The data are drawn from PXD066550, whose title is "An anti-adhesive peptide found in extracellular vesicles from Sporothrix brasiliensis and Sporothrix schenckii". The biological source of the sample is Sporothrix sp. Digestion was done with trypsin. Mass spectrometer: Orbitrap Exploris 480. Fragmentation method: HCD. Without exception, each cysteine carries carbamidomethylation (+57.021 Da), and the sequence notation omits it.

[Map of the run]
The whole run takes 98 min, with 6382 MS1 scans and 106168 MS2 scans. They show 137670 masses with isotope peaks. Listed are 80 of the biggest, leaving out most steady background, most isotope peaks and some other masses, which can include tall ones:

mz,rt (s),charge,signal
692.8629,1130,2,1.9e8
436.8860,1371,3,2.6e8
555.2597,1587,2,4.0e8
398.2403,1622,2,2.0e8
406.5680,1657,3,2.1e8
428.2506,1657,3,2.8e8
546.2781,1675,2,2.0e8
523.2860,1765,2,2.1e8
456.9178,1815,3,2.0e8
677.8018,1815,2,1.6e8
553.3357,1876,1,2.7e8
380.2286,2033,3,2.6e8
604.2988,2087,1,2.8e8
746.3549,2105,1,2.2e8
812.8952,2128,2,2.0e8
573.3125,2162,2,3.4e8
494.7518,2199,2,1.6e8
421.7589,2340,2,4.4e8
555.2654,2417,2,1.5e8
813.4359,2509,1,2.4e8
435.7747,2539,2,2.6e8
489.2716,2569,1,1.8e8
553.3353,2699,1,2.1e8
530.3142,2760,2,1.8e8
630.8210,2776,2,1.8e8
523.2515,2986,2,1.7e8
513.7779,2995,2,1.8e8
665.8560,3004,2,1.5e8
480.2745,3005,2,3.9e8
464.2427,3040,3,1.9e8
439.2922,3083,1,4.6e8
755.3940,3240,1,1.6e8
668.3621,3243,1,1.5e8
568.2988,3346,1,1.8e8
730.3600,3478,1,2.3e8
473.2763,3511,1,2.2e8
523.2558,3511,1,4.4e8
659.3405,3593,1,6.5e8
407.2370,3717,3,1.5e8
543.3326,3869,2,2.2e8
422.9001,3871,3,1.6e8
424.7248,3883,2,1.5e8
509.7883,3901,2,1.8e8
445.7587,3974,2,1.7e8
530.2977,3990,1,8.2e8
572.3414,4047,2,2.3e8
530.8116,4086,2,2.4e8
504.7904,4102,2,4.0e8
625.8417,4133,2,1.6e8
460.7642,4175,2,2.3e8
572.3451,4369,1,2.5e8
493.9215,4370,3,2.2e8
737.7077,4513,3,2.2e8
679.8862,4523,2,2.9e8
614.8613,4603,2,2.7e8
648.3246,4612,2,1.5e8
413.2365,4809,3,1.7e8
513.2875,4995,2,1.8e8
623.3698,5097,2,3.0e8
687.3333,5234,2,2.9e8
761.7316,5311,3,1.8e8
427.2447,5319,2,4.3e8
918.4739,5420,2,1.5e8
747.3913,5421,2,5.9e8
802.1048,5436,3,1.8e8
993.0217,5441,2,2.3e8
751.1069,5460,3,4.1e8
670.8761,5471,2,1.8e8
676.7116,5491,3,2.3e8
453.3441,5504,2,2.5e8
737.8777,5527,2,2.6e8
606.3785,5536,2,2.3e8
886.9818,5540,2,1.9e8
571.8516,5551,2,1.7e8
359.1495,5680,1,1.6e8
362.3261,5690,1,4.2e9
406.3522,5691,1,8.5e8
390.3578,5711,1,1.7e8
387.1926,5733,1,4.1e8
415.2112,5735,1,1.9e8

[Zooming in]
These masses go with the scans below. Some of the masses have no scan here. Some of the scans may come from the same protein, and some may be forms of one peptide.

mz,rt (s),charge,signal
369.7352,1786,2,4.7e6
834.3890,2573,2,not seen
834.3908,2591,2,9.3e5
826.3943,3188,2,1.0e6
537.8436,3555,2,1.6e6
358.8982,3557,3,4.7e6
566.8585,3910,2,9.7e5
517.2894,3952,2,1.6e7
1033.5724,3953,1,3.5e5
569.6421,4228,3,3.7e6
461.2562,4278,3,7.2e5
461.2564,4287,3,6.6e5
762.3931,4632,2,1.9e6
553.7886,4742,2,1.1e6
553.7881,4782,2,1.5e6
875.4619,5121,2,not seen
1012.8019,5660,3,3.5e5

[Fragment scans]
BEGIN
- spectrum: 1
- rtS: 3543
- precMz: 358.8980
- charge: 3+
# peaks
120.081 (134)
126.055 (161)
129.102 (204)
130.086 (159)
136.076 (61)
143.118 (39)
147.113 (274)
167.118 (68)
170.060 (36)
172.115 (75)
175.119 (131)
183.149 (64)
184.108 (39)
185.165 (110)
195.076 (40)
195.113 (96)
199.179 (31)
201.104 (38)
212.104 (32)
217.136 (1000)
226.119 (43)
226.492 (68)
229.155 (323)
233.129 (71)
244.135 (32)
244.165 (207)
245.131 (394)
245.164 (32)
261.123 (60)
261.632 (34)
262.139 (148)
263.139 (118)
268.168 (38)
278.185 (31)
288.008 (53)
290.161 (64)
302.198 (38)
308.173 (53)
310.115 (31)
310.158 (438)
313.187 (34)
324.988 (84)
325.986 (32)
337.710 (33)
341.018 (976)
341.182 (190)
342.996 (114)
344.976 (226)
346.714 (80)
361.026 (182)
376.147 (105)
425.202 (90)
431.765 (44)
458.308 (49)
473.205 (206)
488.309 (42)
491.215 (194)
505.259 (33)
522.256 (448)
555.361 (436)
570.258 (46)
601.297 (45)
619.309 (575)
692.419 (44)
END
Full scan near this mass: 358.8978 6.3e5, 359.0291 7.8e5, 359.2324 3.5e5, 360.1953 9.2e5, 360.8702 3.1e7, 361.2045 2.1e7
Ranked matches:
  VLGIHPGLLR 90%
Source protein: Beta subunit of fatty acid synthetase (FAS1_2, A0ABP0B1J6, Sporothrix eucalyptigena)
Interpreted peaks: 175.119 [y1]; 185.165 [a2]; 278.185 [y5++]; 346.714 [y6++]; 431.765 [y8++]; 458.308 [y4]; 488.309 [y9++]; 555.361 [y5]; 692.419 [y6]

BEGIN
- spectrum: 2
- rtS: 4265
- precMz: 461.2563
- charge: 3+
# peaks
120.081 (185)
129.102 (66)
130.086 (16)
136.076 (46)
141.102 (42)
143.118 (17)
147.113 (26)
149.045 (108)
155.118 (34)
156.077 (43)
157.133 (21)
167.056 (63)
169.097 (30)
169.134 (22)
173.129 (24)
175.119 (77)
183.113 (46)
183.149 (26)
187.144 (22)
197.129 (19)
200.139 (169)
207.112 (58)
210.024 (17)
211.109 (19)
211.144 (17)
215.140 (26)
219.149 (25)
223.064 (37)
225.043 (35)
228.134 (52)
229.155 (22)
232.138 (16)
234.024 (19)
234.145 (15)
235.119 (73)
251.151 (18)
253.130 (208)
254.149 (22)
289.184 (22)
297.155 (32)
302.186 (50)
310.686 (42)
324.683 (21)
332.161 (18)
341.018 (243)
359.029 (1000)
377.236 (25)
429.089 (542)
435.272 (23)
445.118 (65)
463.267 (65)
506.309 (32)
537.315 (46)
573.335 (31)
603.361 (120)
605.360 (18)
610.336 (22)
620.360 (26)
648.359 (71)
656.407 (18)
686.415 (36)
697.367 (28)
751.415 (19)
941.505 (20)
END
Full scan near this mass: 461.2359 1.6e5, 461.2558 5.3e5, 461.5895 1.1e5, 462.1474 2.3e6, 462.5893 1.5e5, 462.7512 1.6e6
Ranked matches: no peptide assigned

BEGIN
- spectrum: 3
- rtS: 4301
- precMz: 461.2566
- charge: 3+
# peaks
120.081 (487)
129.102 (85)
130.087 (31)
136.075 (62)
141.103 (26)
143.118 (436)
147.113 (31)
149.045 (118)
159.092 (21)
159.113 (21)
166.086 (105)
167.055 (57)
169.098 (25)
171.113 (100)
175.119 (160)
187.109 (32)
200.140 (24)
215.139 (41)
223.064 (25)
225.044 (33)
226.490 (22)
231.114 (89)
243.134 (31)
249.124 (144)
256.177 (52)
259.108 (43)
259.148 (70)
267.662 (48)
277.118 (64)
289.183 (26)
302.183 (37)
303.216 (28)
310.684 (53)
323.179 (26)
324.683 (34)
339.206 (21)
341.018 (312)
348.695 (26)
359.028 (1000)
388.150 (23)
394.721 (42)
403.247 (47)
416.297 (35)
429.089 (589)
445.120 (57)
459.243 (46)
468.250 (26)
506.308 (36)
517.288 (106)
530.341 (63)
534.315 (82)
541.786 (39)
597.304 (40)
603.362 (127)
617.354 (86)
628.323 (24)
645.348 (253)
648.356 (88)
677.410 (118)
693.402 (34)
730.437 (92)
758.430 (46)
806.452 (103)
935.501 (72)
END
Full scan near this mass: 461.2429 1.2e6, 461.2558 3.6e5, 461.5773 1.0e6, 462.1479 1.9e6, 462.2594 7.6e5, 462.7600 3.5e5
Ranked matches: unassigned

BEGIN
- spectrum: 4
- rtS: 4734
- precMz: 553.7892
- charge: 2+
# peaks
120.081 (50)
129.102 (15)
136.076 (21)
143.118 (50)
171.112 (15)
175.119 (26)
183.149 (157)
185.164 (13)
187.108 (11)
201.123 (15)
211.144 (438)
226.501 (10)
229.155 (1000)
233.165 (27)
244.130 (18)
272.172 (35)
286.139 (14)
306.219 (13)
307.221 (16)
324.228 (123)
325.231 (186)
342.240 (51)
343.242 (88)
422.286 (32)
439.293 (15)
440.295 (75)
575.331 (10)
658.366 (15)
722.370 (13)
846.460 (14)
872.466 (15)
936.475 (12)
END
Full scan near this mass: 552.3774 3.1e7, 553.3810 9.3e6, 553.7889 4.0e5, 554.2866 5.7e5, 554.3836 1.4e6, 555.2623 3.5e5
Ranked matches:
  GLDVM[Oxidation]TWLR 90%
Source protein: Beta subunit of fatty acid synthetase (FAS1_2, A0ABP0B1J6, Sporothrix eucalyptigena)
Interpreted peaks: 143.118 [a2]; 171.112 [b2]; 175.119 [y1]; 286.139 [b3]; 575.331 [y4]; 658.366 [y5-CH4SO]; 722.370 [y5]; 872.466 [y7-CH4SO]; 936.475 [y7]

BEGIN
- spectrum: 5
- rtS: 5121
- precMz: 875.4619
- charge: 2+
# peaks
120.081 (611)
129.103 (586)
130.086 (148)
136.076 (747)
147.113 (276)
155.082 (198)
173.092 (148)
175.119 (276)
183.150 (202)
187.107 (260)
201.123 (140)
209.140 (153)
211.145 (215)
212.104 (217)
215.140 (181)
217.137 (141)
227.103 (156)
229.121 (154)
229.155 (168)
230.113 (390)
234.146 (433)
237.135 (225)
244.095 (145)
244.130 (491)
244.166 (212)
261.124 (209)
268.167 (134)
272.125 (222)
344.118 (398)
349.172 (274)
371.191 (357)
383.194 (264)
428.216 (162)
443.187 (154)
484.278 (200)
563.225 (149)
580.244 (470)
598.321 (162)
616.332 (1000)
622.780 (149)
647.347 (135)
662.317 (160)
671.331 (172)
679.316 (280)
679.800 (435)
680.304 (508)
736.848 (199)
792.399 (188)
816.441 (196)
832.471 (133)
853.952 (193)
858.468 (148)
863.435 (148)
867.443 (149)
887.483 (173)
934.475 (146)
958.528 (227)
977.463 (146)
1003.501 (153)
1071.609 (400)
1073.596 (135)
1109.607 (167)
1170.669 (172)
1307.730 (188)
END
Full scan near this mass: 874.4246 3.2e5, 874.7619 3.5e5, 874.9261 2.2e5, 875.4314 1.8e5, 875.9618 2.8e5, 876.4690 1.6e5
Ranked matches:
  [Carbamyl]-GNEVHVLAASLPGIDSK 85%
Source protein: Beta subunit of fatty acid synthetase (FAS1_2, A0ABP0B1J6, Sporothrix eucalyptigena)
Interpreted peaks: 129.103 [y1-H2O]; 130.086 [y1-NH3]; 147.113 [y1]; 212.104 [int(AAS-H2O)]; 230.113 [int(AAS)]; 234.146 [y2]; 268.167 [int(LPG)]; 344.118 [b3]; 349.172 [y3]; 383.194 [int(PGID)]; 443.187 [b4]; 563.225 [b5-NH3]; 580.244 [b5]; 598.321 [y6-H2O]; 616.332 [y6]; 679.316 [b6]; 792.399 [b7]; 816.441 [y8]; 863.435 [b8]; 887.483 [y9]; 934.475 [b9]; 958.528 [y10]; 1003.501 [b10-H2O]; 1071.609 [y11]; 1170.669 [y12]; 1307.730 [y13]

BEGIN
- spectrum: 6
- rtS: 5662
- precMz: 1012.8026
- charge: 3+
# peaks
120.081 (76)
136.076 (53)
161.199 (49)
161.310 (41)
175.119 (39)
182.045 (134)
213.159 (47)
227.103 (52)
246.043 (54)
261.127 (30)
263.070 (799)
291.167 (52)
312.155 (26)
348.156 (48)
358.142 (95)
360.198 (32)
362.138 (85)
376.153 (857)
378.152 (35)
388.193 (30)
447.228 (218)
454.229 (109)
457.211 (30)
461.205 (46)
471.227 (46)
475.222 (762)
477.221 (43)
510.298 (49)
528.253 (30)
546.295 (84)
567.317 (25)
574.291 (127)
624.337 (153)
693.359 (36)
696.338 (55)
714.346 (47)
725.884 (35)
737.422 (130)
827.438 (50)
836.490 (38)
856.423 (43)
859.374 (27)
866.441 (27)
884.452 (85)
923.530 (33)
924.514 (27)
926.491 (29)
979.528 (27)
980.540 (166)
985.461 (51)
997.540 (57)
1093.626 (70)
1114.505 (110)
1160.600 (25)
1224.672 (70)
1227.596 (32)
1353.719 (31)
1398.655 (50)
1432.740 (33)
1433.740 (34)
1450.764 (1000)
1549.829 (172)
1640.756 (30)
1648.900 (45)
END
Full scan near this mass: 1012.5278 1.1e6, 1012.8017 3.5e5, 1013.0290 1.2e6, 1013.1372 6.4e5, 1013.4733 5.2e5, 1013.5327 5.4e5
Ranked matches:
  AAEDSSANLYNIFGGQGNIEEYFEELR 90%
Source protein: Beta subunit of fatty acid synthetase (FAS1_2, A0ABP0B1J6, Sporothrix eucalyptigena)
Interpreted peaks: 120.081 [Imm-F]; 136.076 [Imm-Y]; 175.119 [y1]; 546.295 [y4]; 693.359 [y5]; 856.423 [y6]; 859.374 [b9]; 985.461 [y7]; 1114.505 [y8]; 1227.596 [y9]; 1398.655 [y11]; 1640.756 [y14]

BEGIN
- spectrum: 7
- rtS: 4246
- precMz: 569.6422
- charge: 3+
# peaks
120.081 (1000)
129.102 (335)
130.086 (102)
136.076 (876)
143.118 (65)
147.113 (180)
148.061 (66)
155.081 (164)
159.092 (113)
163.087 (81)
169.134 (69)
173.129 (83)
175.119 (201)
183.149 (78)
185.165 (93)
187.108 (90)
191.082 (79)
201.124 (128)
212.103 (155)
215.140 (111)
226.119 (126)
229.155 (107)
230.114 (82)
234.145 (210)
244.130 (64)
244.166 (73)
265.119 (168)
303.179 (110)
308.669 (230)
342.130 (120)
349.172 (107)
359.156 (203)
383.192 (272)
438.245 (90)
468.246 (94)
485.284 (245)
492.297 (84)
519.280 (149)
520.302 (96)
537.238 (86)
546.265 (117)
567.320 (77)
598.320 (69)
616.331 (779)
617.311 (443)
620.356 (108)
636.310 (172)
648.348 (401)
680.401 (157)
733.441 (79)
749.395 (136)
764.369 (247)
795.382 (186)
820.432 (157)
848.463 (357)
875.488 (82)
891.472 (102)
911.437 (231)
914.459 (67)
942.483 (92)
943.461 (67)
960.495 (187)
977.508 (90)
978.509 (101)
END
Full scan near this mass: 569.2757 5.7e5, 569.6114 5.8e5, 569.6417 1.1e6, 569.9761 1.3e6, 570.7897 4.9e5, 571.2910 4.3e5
Relative to scan 5, the neutral mass is about 43.00 Da lighter. The peaks in common include scan 5's y1, y2, y3 and y6. Shifted by that mass: that scan's b5 to 537.238, b6 to 636.310, b7 to 749.395, b8 to 820.432, b9 to 891.472.
Ranked matches:
  GNEVHVLAASLPGIDSK 99%
Source protein: Beta subunit of fatty acid synthetase (FAS1_2, A0ABP0B1J6, Sporothrix eucalyptigena)
Interpreted peaks: 129.102 [y1-H2O]; 130.086 [y1-NH3]; 147.113 [y1]; 212.103 [int(AAS-H2O)]; 230.114 [int(AAS)]; 234.145 [y2]; 308.669 [y6++]; 349.172 [y3]; 383.192 [int(PGID)]; 519.280 [y5]; 537.238 [b5]; 598.320 [y6-H2O]; 616.331 [y6]; 636.310 [b6]; 749.395 [b7]; 820.432 [b8]; 891.472 [b9]; 960.495 [b10-H2O]; 978.509 [b10]
Probably co-isolated: RGLSAYM[Oxidation]FFANEQR/3 at m/z 569.28, with 175.119 [y1]; 303.179 [y2]; 485.284 [b5]; 546.265 [y4]; 648.348 [b6]; 764.369 [y6]; 795.382 [b7]; 911.437 [y7]

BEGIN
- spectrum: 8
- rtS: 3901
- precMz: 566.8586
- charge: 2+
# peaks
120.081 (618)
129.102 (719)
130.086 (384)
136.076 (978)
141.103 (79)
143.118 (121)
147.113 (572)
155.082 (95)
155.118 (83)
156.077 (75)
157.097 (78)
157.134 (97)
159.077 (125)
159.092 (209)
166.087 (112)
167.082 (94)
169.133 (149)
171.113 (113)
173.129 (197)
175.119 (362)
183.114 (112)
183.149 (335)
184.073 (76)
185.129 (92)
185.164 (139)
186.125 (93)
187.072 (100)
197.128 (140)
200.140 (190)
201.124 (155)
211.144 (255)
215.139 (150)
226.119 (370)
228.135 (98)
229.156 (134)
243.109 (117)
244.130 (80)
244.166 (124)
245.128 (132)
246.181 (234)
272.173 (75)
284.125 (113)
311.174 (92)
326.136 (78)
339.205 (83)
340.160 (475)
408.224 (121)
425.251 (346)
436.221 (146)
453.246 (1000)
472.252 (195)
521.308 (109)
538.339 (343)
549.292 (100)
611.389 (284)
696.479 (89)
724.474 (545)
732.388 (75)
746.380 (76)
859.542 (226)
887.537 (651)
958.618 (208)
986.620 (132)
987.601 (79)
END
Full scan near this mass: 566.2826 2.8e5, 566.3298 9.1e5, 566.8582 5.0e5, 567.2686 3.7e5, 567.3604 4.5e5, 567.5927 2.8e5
Ranked matches:
  RLVELLYVK 95%
Source protein: a variant or close relative of Beta subunit of fatty acid synthetase (FAS1_2, A0ABP0B1J6, Sporothrix eucalyptigena)
Interpreted peaks: 129.102 [y1-H2O]; 130.086 [y1-NH3]; 136.076 [Imm-Y]; 147.113 [y1]; 229.156 [y2-NH3]; 246.181 [y2]; 611.389 [b5]; 696.479 [a6]; 724.474 [b6]; 859.542 [a7]; 887.537 [b7]

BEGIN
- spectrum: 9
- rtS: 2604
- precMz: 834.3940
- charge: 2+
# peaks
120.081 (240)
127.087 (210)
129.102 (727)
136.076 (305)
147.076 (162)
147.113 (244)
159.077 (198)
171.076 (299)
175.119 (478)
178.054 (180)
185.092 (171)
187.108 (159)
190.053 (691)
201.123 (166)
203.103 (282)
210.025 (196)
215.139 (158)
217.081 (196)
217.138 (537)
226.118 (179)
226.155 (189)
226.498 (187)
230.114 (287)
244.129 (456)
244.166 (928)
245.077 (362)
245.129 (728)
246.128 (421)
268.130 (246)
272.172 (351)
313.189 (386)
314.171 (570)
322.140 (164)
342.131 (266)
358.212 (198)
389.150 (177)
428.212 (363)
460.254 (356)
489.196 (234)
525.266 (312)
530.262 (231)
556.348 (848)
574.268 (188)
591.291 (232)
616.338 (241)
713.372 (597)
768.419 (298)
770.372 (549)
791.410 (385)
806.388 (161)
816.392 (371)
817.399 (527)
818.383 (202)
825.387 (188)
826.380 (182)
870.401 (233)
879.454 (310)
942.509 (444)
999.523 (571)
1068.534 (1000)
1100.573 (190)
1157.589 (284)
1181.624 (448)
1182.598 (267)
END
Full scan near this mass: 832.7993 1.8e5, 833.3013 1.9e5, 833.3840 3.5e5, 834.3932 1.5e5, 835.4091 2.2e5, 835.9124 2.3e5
Ranked matches:
  [Acetyl]-M[Oxidation]YGTGTGPQTGVSTPR 99%
Source protein: Beta subunit of fatty acid synthetase (FAS1_2, A0ABP0B1J6, Sporothrix eucalyptigena)
Interpreted peaks: 136.076 [Imm-Y]; 175.119 [y1]; 190.053 [b1]; 272.172 [y2]; 460.254 [y4]; 616.338 [y6]; 825.387 [parent-H2O++]; 942.509 [y9]; 999.523 [y10]; 1100.573 [y11]; 1157.589 [y12]

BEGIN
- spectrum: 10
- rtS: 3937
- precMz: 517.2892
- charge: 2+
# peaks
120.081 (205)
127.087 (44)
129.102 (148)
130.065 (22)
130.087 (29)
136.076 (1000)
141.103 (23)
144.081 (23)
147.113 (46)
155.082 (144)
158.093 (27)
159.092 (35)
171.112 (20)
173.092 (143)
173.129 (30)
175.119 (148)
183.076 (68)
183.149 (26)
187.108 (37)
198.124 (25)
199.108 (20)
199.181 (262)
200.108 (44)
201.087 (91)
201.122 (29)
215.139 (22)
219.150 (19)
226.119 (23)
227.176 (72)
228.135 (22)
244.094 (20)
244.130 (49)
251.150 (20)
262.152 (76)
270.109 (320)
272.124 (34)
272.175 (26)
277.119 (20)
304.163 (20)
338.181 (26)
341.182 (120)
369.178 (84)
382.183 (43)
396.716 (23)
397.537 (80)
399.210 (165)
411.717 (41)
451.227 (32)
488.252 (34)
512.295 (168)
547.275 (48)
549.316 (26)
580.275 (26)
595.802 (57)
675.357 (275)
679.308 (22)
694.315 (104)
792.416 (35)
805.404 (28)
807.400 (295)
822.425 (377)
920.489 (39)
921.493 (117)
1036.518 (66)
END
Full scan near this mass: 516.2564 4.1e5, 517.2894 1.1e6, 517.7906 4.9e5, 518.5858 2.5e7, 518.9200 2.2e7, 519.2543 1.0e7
Ranked matches:
  LILNEFER 99%
Source protein: Beta subunit of fatty acid synthetase (FAS1_2, A0ABP0B1J6, Sporothrix eucalyptigena)
Interpreted peaks: 120.081 [Imm-F]; 158.093 [y1-NH3]; 175.119 [y1]; 199.181 [a2]; 227.176 [b2]; 304.163 [y2]; 451.227 [y3]; 580.275 [y4]; 694.315 [y5]; 807.400 [y6]; 920.489 [y7]

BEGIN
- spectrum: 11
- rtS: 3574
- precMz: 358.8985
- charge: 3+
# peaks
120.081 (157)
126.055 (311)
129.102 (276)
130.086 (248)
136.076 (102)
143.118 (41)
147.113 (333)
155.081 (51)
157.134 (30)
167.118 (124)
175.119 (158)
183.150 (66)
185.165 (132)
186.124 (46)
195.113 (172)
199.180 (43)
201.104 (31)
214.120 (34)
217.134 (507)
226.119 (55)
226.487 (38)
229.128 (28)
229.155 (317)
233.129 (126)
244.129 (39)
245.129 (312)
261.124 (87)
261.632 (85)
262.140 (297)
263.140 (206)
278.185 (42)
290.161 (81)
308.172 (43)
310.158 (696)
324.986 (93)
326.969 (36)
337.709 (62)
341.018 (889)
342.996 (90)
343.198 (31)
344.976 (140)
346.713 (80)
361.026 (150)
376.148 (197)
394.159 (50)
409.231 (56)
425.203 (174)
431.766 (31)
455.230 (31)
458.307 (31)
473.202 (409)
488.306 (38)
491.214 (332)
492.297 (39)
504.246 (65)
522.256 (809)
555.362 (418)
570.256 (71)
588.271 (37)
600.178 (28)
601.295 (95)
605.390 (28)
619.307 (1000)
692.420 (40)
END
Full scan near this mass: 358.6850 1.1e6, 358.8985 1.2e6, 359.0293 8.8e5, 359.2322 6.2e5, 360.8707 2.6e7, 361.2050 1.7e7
Same precursor as scan 1. Shared peaks include that scan's y1, y4, y5, y5++, y6, y6++, y8++ and y9++.
Ranked matches:
  VLGIHPGLLR 90%
Source protein: Beta subunit of fatty acid synthetase (FAS1_2, A0ABP0B1J6, Sporothrix eucalyptigena)
Interpreted peaks: 175.119 [y1]; 185.165 [a2]; 278.185 [y5++]; 346.713 [y6++]; 431.766 [y8++]; 458.307 [y4]; 488.306 [y9++]; 555.362 [y5]; 692.420 [y6]

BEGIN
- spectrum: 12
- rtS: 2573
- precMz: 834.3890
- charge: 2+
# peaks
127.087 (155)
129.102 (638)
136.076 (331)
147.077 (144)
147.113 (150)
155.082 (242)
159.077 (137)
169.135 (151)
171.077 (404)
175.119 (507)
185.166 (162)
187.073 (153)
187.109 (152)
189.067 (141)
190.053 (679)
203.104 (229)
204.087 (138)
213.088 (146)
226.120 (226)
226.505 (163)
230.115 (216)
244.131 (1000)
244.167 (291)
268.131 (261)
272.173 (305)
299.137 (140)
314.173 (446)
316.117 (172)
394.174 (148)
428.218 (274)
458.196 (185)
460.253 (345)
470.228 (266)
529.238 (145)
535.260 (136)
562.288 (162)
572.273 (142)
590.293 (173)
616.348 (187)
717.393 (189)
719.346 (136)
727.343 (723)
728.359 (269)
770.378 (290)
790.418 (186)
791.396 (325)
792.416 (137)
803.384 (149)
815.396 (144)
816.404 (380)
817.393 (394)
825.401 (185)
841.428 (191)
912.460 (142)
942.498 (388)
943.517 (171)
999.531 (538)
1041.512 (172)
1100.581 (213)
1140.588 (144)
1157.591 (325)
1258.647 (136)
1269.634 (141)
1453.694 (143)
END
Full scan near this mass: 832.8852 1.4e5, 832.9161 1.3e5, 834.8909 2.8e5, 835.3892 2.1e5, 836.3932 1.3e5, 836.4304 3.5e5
The same precursor as scan 9. The peaks in common include that scan's y1, y2, y4, y6, y9, y10, y11 and y12.
Ranked matches:
  [Acetyl]-M[Oxidation]YGTGTGPQTGVSTPR 99%
Source protein: Beta subunit of fatty acid synthetase (FAS1_2, A0ABP0B1J6, Sporothrix eucalyptigena)
Interpreted peaks: 136.076 [Imm-Y]; 175.119 [y1]; 190.053 [b1]; 226.120 [int(GVS-H2O)]; 244.131 [int(GVS)]; 272.173 [y2]; 460.253 [y4]; 616.348 [y6]; 717.393 [y7]; 825.401 [parent-H2O++]; 942.498 [y9]; 999.531 [y10]; 1100.581 [y11]; 1140.588 [y12-NH3]; 1157.591 [y12]; 1258.647 [y13]

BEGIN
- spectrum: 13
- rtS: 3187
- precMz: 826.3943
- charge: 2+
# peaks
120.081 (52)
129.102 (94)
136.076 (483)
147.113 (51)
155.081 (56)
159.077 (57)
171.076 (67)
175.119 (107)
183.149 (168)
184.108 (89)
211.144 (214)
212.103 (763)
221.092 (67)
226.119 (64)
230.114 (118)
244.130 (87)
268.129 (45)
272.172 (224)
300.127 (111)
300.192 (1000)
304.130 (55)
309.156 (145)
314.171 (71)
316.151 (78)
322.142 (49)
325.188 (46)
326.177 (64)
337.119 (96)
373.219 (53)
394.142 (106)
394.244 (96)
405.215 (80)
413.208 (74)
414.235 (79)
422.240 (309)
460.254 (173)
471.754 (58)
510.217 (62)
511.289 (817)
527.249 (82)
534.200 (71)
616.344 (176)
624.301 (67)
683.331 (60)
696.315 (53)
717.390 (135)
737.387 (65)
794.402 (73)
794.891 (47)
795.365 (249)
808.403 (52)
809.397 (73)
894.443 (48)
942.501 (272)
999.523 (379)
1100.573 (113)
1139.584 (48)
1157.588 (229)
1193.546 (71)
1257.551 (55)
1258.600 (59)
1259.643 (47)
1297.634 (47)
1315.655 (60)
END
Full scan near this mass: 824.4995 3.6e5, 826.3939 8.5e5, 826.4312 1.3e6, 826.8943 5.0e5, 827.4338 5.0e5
Compared with scan 12, the neutral mass is about 15.99 Da lighter. Shared peaks include scan 12's y2, y4, y6, y7, y9, y10, y11 and y12.
Ranked matches:
  [Acetyl]-MYGTGTGPQTGVSTPR 99%
Source protein: Beta subunit of fatty acid synthetase (FAS1_2, A0ABP0B1J6, Sporothrix eucalyptigena)
Interpreted peaks: 136.076 [Imm-Y]; 175.119 [y1]; 226.119 [int(GVS-H2O)]; 244.130 [int(GVS)]; 272.172 [y2]; 304.130 [int(YGT-H2O)]; 322.142 [int(YGT)]; 337.119 [b2]; 373.219 [y3]; 394.142 [b3]; 460.254 [y4]; 471.754 [y9++]; 534.200 [b5-H2O]; 616.344 [y6]; 717.390 [y7]; 942.501 [y9]; 999.523 [y10]; 1100.573 [y11]; 1139.584 [y12-H2O]; 1157.588 [y12]; 1315.655 [y14]

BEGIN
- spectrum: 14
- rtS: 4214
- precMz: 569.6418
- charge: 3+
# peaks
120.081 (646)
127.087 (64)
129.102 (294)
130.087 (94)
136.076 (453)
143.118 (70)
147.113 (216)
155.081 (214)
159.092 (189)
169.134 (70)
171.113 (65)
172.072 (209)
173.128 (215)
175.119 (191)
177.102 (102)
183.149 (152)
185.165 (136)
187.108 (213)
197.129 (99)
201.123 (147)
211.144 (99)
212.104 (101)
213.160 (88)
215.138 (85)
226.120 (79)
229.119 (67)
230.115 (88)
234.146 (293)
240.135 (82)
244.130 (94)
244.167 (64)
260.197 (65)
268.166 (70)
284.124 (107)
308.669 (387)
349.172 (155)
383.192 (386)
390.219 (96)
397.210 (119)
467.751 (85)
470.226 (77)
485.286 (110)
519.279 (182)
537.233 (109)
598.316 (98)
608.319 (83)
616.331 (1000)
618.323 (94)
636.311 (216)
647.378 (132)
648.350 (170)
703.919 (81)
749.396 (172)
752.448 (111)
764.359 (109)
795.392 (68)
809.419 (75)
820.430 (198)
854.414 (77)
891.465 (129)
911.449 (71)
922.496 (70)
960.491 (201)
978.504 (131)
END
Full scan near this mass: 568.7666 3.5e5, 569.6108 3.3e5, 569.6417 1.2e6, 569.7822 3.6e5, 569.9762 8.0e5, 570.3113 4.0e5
Same precursor as scan 7. The peaks in common include that scan's b9, b10, y1, y2, y3, y5, y6 and y6++.
Ranked matches:
  GNEVHVLAASLPGIDSK 99%
Source protein: Beta subunit of fatty acid synthetase (FAS1_2, A0ABP0B1J6, Sporothrix eucalyptigena)
Interpreted peaks: 129.102 [y1-H2O]; 130.087 [y1-NH3]; 147.113 [y1]; 172.072 [b2]; 212.104 [int(AAS-H2O)]; 230.115 [int(AAS)]; 234.146 [y2]; 268.166 [int(LPG)]; 308.669 [y6++]; 349.172 [y3]; 383.192 [int(PGID)]; 470.226 [int(PGIDS)]; 519.279 [y5]; 598.316 [y6-H2O]; 608.319 [a6]; 616.331 [y6]; 636.311 [b6]; 749.396 [b7]; 820.430 [b8]; 891.465 [b9]; 960.491 [b10-H2O]; 978.504 [b10]

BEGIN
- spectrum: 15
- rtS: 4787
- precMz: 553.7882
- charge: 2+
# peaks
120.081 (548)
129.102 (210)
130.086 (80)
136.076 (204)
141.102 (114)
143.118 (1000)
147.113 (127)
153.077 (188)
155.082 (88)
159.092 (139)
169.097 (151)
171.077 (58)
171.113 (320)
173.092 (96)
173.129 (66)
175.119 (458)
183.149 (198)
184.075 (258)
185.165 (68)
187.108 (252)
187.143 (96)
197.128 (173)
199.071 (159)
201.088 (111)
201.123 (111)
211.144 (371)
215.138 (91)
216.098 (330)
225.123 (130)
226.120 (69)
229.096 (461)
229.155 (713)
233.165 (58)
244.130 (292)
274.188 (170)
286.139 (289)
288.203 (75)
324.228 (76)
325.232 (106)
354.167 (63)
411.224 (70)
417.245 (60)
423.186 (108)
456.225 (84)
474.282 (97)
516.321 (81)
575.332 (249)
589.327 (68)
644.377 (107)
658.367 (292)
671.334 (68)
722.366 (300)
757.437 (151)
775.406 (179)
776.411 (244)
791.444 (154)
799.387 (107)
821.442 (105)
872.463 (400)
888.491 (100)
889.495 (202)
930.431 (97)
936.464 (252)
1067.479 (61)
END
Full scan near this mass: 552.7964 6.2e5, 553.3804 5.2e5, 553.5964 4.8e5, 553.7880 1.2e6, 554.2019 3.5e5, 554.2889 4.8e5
Same precursor as scan 4. Recurring here: scan 4's b2, b3, y1, y4, y5 and y7.
Ranked matches:
  GLDVM[Oxidation]TWLR 99%
Source protein: Beta subunit of fatty acid synthetase (FAS1_2, A0ABP0B1J6, Sporothrix eucalyptigena)
Interpreted peaks: 143.118 [a2]; 159.092 [Imm-W]; 171.113 [b2]; 175.119 [y1]; 286.139 [b3]; 288.203 [y2]; 411.224 [y6++]; 474.282 [y3]; 575.332 [y4]; 658.367 [y5-CH4SO]; 722.366 [y5]; 757.437 [y6-CH4SO]; 821.442 [y6]; 872.463 [y7-CH4SO]; 936.464 [y7]

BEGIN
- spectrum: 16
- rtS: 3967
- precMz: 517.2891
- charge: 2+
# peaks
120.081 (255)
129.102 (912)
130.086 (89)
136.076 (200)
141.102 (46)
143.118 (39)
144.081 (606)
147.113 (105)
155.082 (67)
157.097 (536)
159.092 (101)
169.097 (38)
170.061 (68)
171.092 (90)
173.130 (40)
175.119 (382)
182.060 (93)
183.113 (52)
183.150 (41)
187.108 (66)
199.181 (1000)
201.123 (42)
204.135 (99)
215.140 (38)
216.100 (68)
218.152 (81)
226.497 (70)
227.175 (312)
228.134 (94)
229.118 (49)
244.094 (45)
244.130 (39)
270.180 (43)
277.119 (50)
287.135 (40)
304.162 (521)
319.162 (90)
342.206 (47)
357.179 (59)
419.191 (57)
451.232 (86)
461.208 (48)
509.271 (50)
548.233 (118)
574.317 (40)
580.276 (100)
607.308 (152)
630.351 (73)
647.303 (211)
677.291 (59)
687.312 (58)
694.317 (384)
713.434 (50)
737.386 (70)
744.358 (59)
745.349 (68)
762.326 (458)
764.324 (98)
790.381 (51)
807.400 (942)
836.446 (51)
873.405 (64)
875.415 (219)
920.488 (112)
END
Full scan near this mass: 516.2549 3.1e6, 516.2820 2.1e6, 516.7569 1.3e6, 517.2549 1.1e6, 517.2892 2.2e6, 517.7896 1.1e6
Same precursor as scan 10. The peaks in common include scan 10's b2, y1, y2, y3, y4, y5, y6 and y7.
Ranked matches:
  LILNEFER 99%
Source protein: Beta subunit of fatty acid synthetase (FAS1_2, A0ABP0B1J6, Sporothrix eucalyptigena)
Interpreted peaks: 120.081 [Imm-F]; 175.119 [y1]; 199.181 [a2]; 216.100 [int(NE-CO)]; 227.175 [b2]; 228.134 [int(LN)]; 244.094 [int(NE)]; 277.119 [int(EF)]; 287.135 [y2-NH3]; 304.162 [y2]; 357.179 [int(LNE)]; 451.232 [y3]; 580.276 [y4]; 677.291 [y5-NH3]; 694.317 [y5]; 790.381 [y6-NH3]; 807.400 [y6]; 920.488 [y7]

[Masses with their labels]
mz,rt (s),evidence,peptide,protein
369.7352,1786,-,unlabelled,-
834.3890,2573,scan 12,[Acetyl]-M[Oxidation]YGTGTGPQTGVSTPR,Beta subunit of fatty acid synthetase (A0ABP0B1J6)
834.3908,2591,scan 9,[Acetyl]-M[Oxidation]YGTGTGPQTGVSTPR,Beta subunit of fatty acid synthetase (A0ABP0B1J6)
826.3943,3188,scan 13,[Acetyl]-MYGTGTGPQTGVSTPR,Beta subunit of fatty acid synthetase (A0ABP0B1J6)
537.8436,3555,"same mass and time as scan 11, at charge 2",VLGIHPGLLR,Beta subunit of fatty acid synthetase (A0ABP0B1J6)
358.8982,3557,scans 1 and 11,VLGIHPGLLR,Beta subunit of fatty acid synthetase (A0ABP0B1J6)
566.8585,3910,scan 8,RLVELLYVK,a variant or close relative of Beta subunit of fatty acid synthetase (A0ABP0B1J6)
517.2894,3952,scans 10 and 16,LILNEFER,Beta subunit of fatty acid synthetase (A0ABP0B1J6)
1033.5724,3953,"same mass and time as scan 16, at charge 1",LILNEFER,Beta subunit of fatty acid synthetase (A0ABP0B1J6)
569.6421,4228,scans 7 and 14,GNEVHVLAASLPGIDSK,Beta subunit of fatty acid synthetase (A0ABP0B1J6)
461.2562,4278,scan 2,unlabelled,-
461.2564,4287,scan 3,unlabelled,-
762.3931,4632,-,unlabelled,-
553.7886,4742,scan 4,GLDVM[Oxidation]TWLR,Beta subunit of fatty acid synthetase (A0ABP0B1J6)
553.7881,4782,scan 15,GLDVM[Oxidation]TWLR,Beta subunit of fatty acid synthetase (A0ABP0B1J6)
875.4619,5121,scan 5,[Carbamyl]-GNEVHVLAASLPGIDSK,Beta subunit of fatty acid synthetase (A0ABP0B1J6)
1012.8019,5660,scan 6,AAEDSSANLYNIFGGQGNIEEYFEELR,Beta subunit of fatty acid synthetase (A0ABP0B1J6)

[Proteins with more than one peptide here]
- Scans 1, 4, 5, 6, 7, 8, 9, 10, 11, 12, 13, 14, 15 and 16: 7 peptides of Beta subunit of fatty acid synthetase (FAS1_2, A0ABP0B1J6, Sporothrix eucalyptigena) or of its close relatives.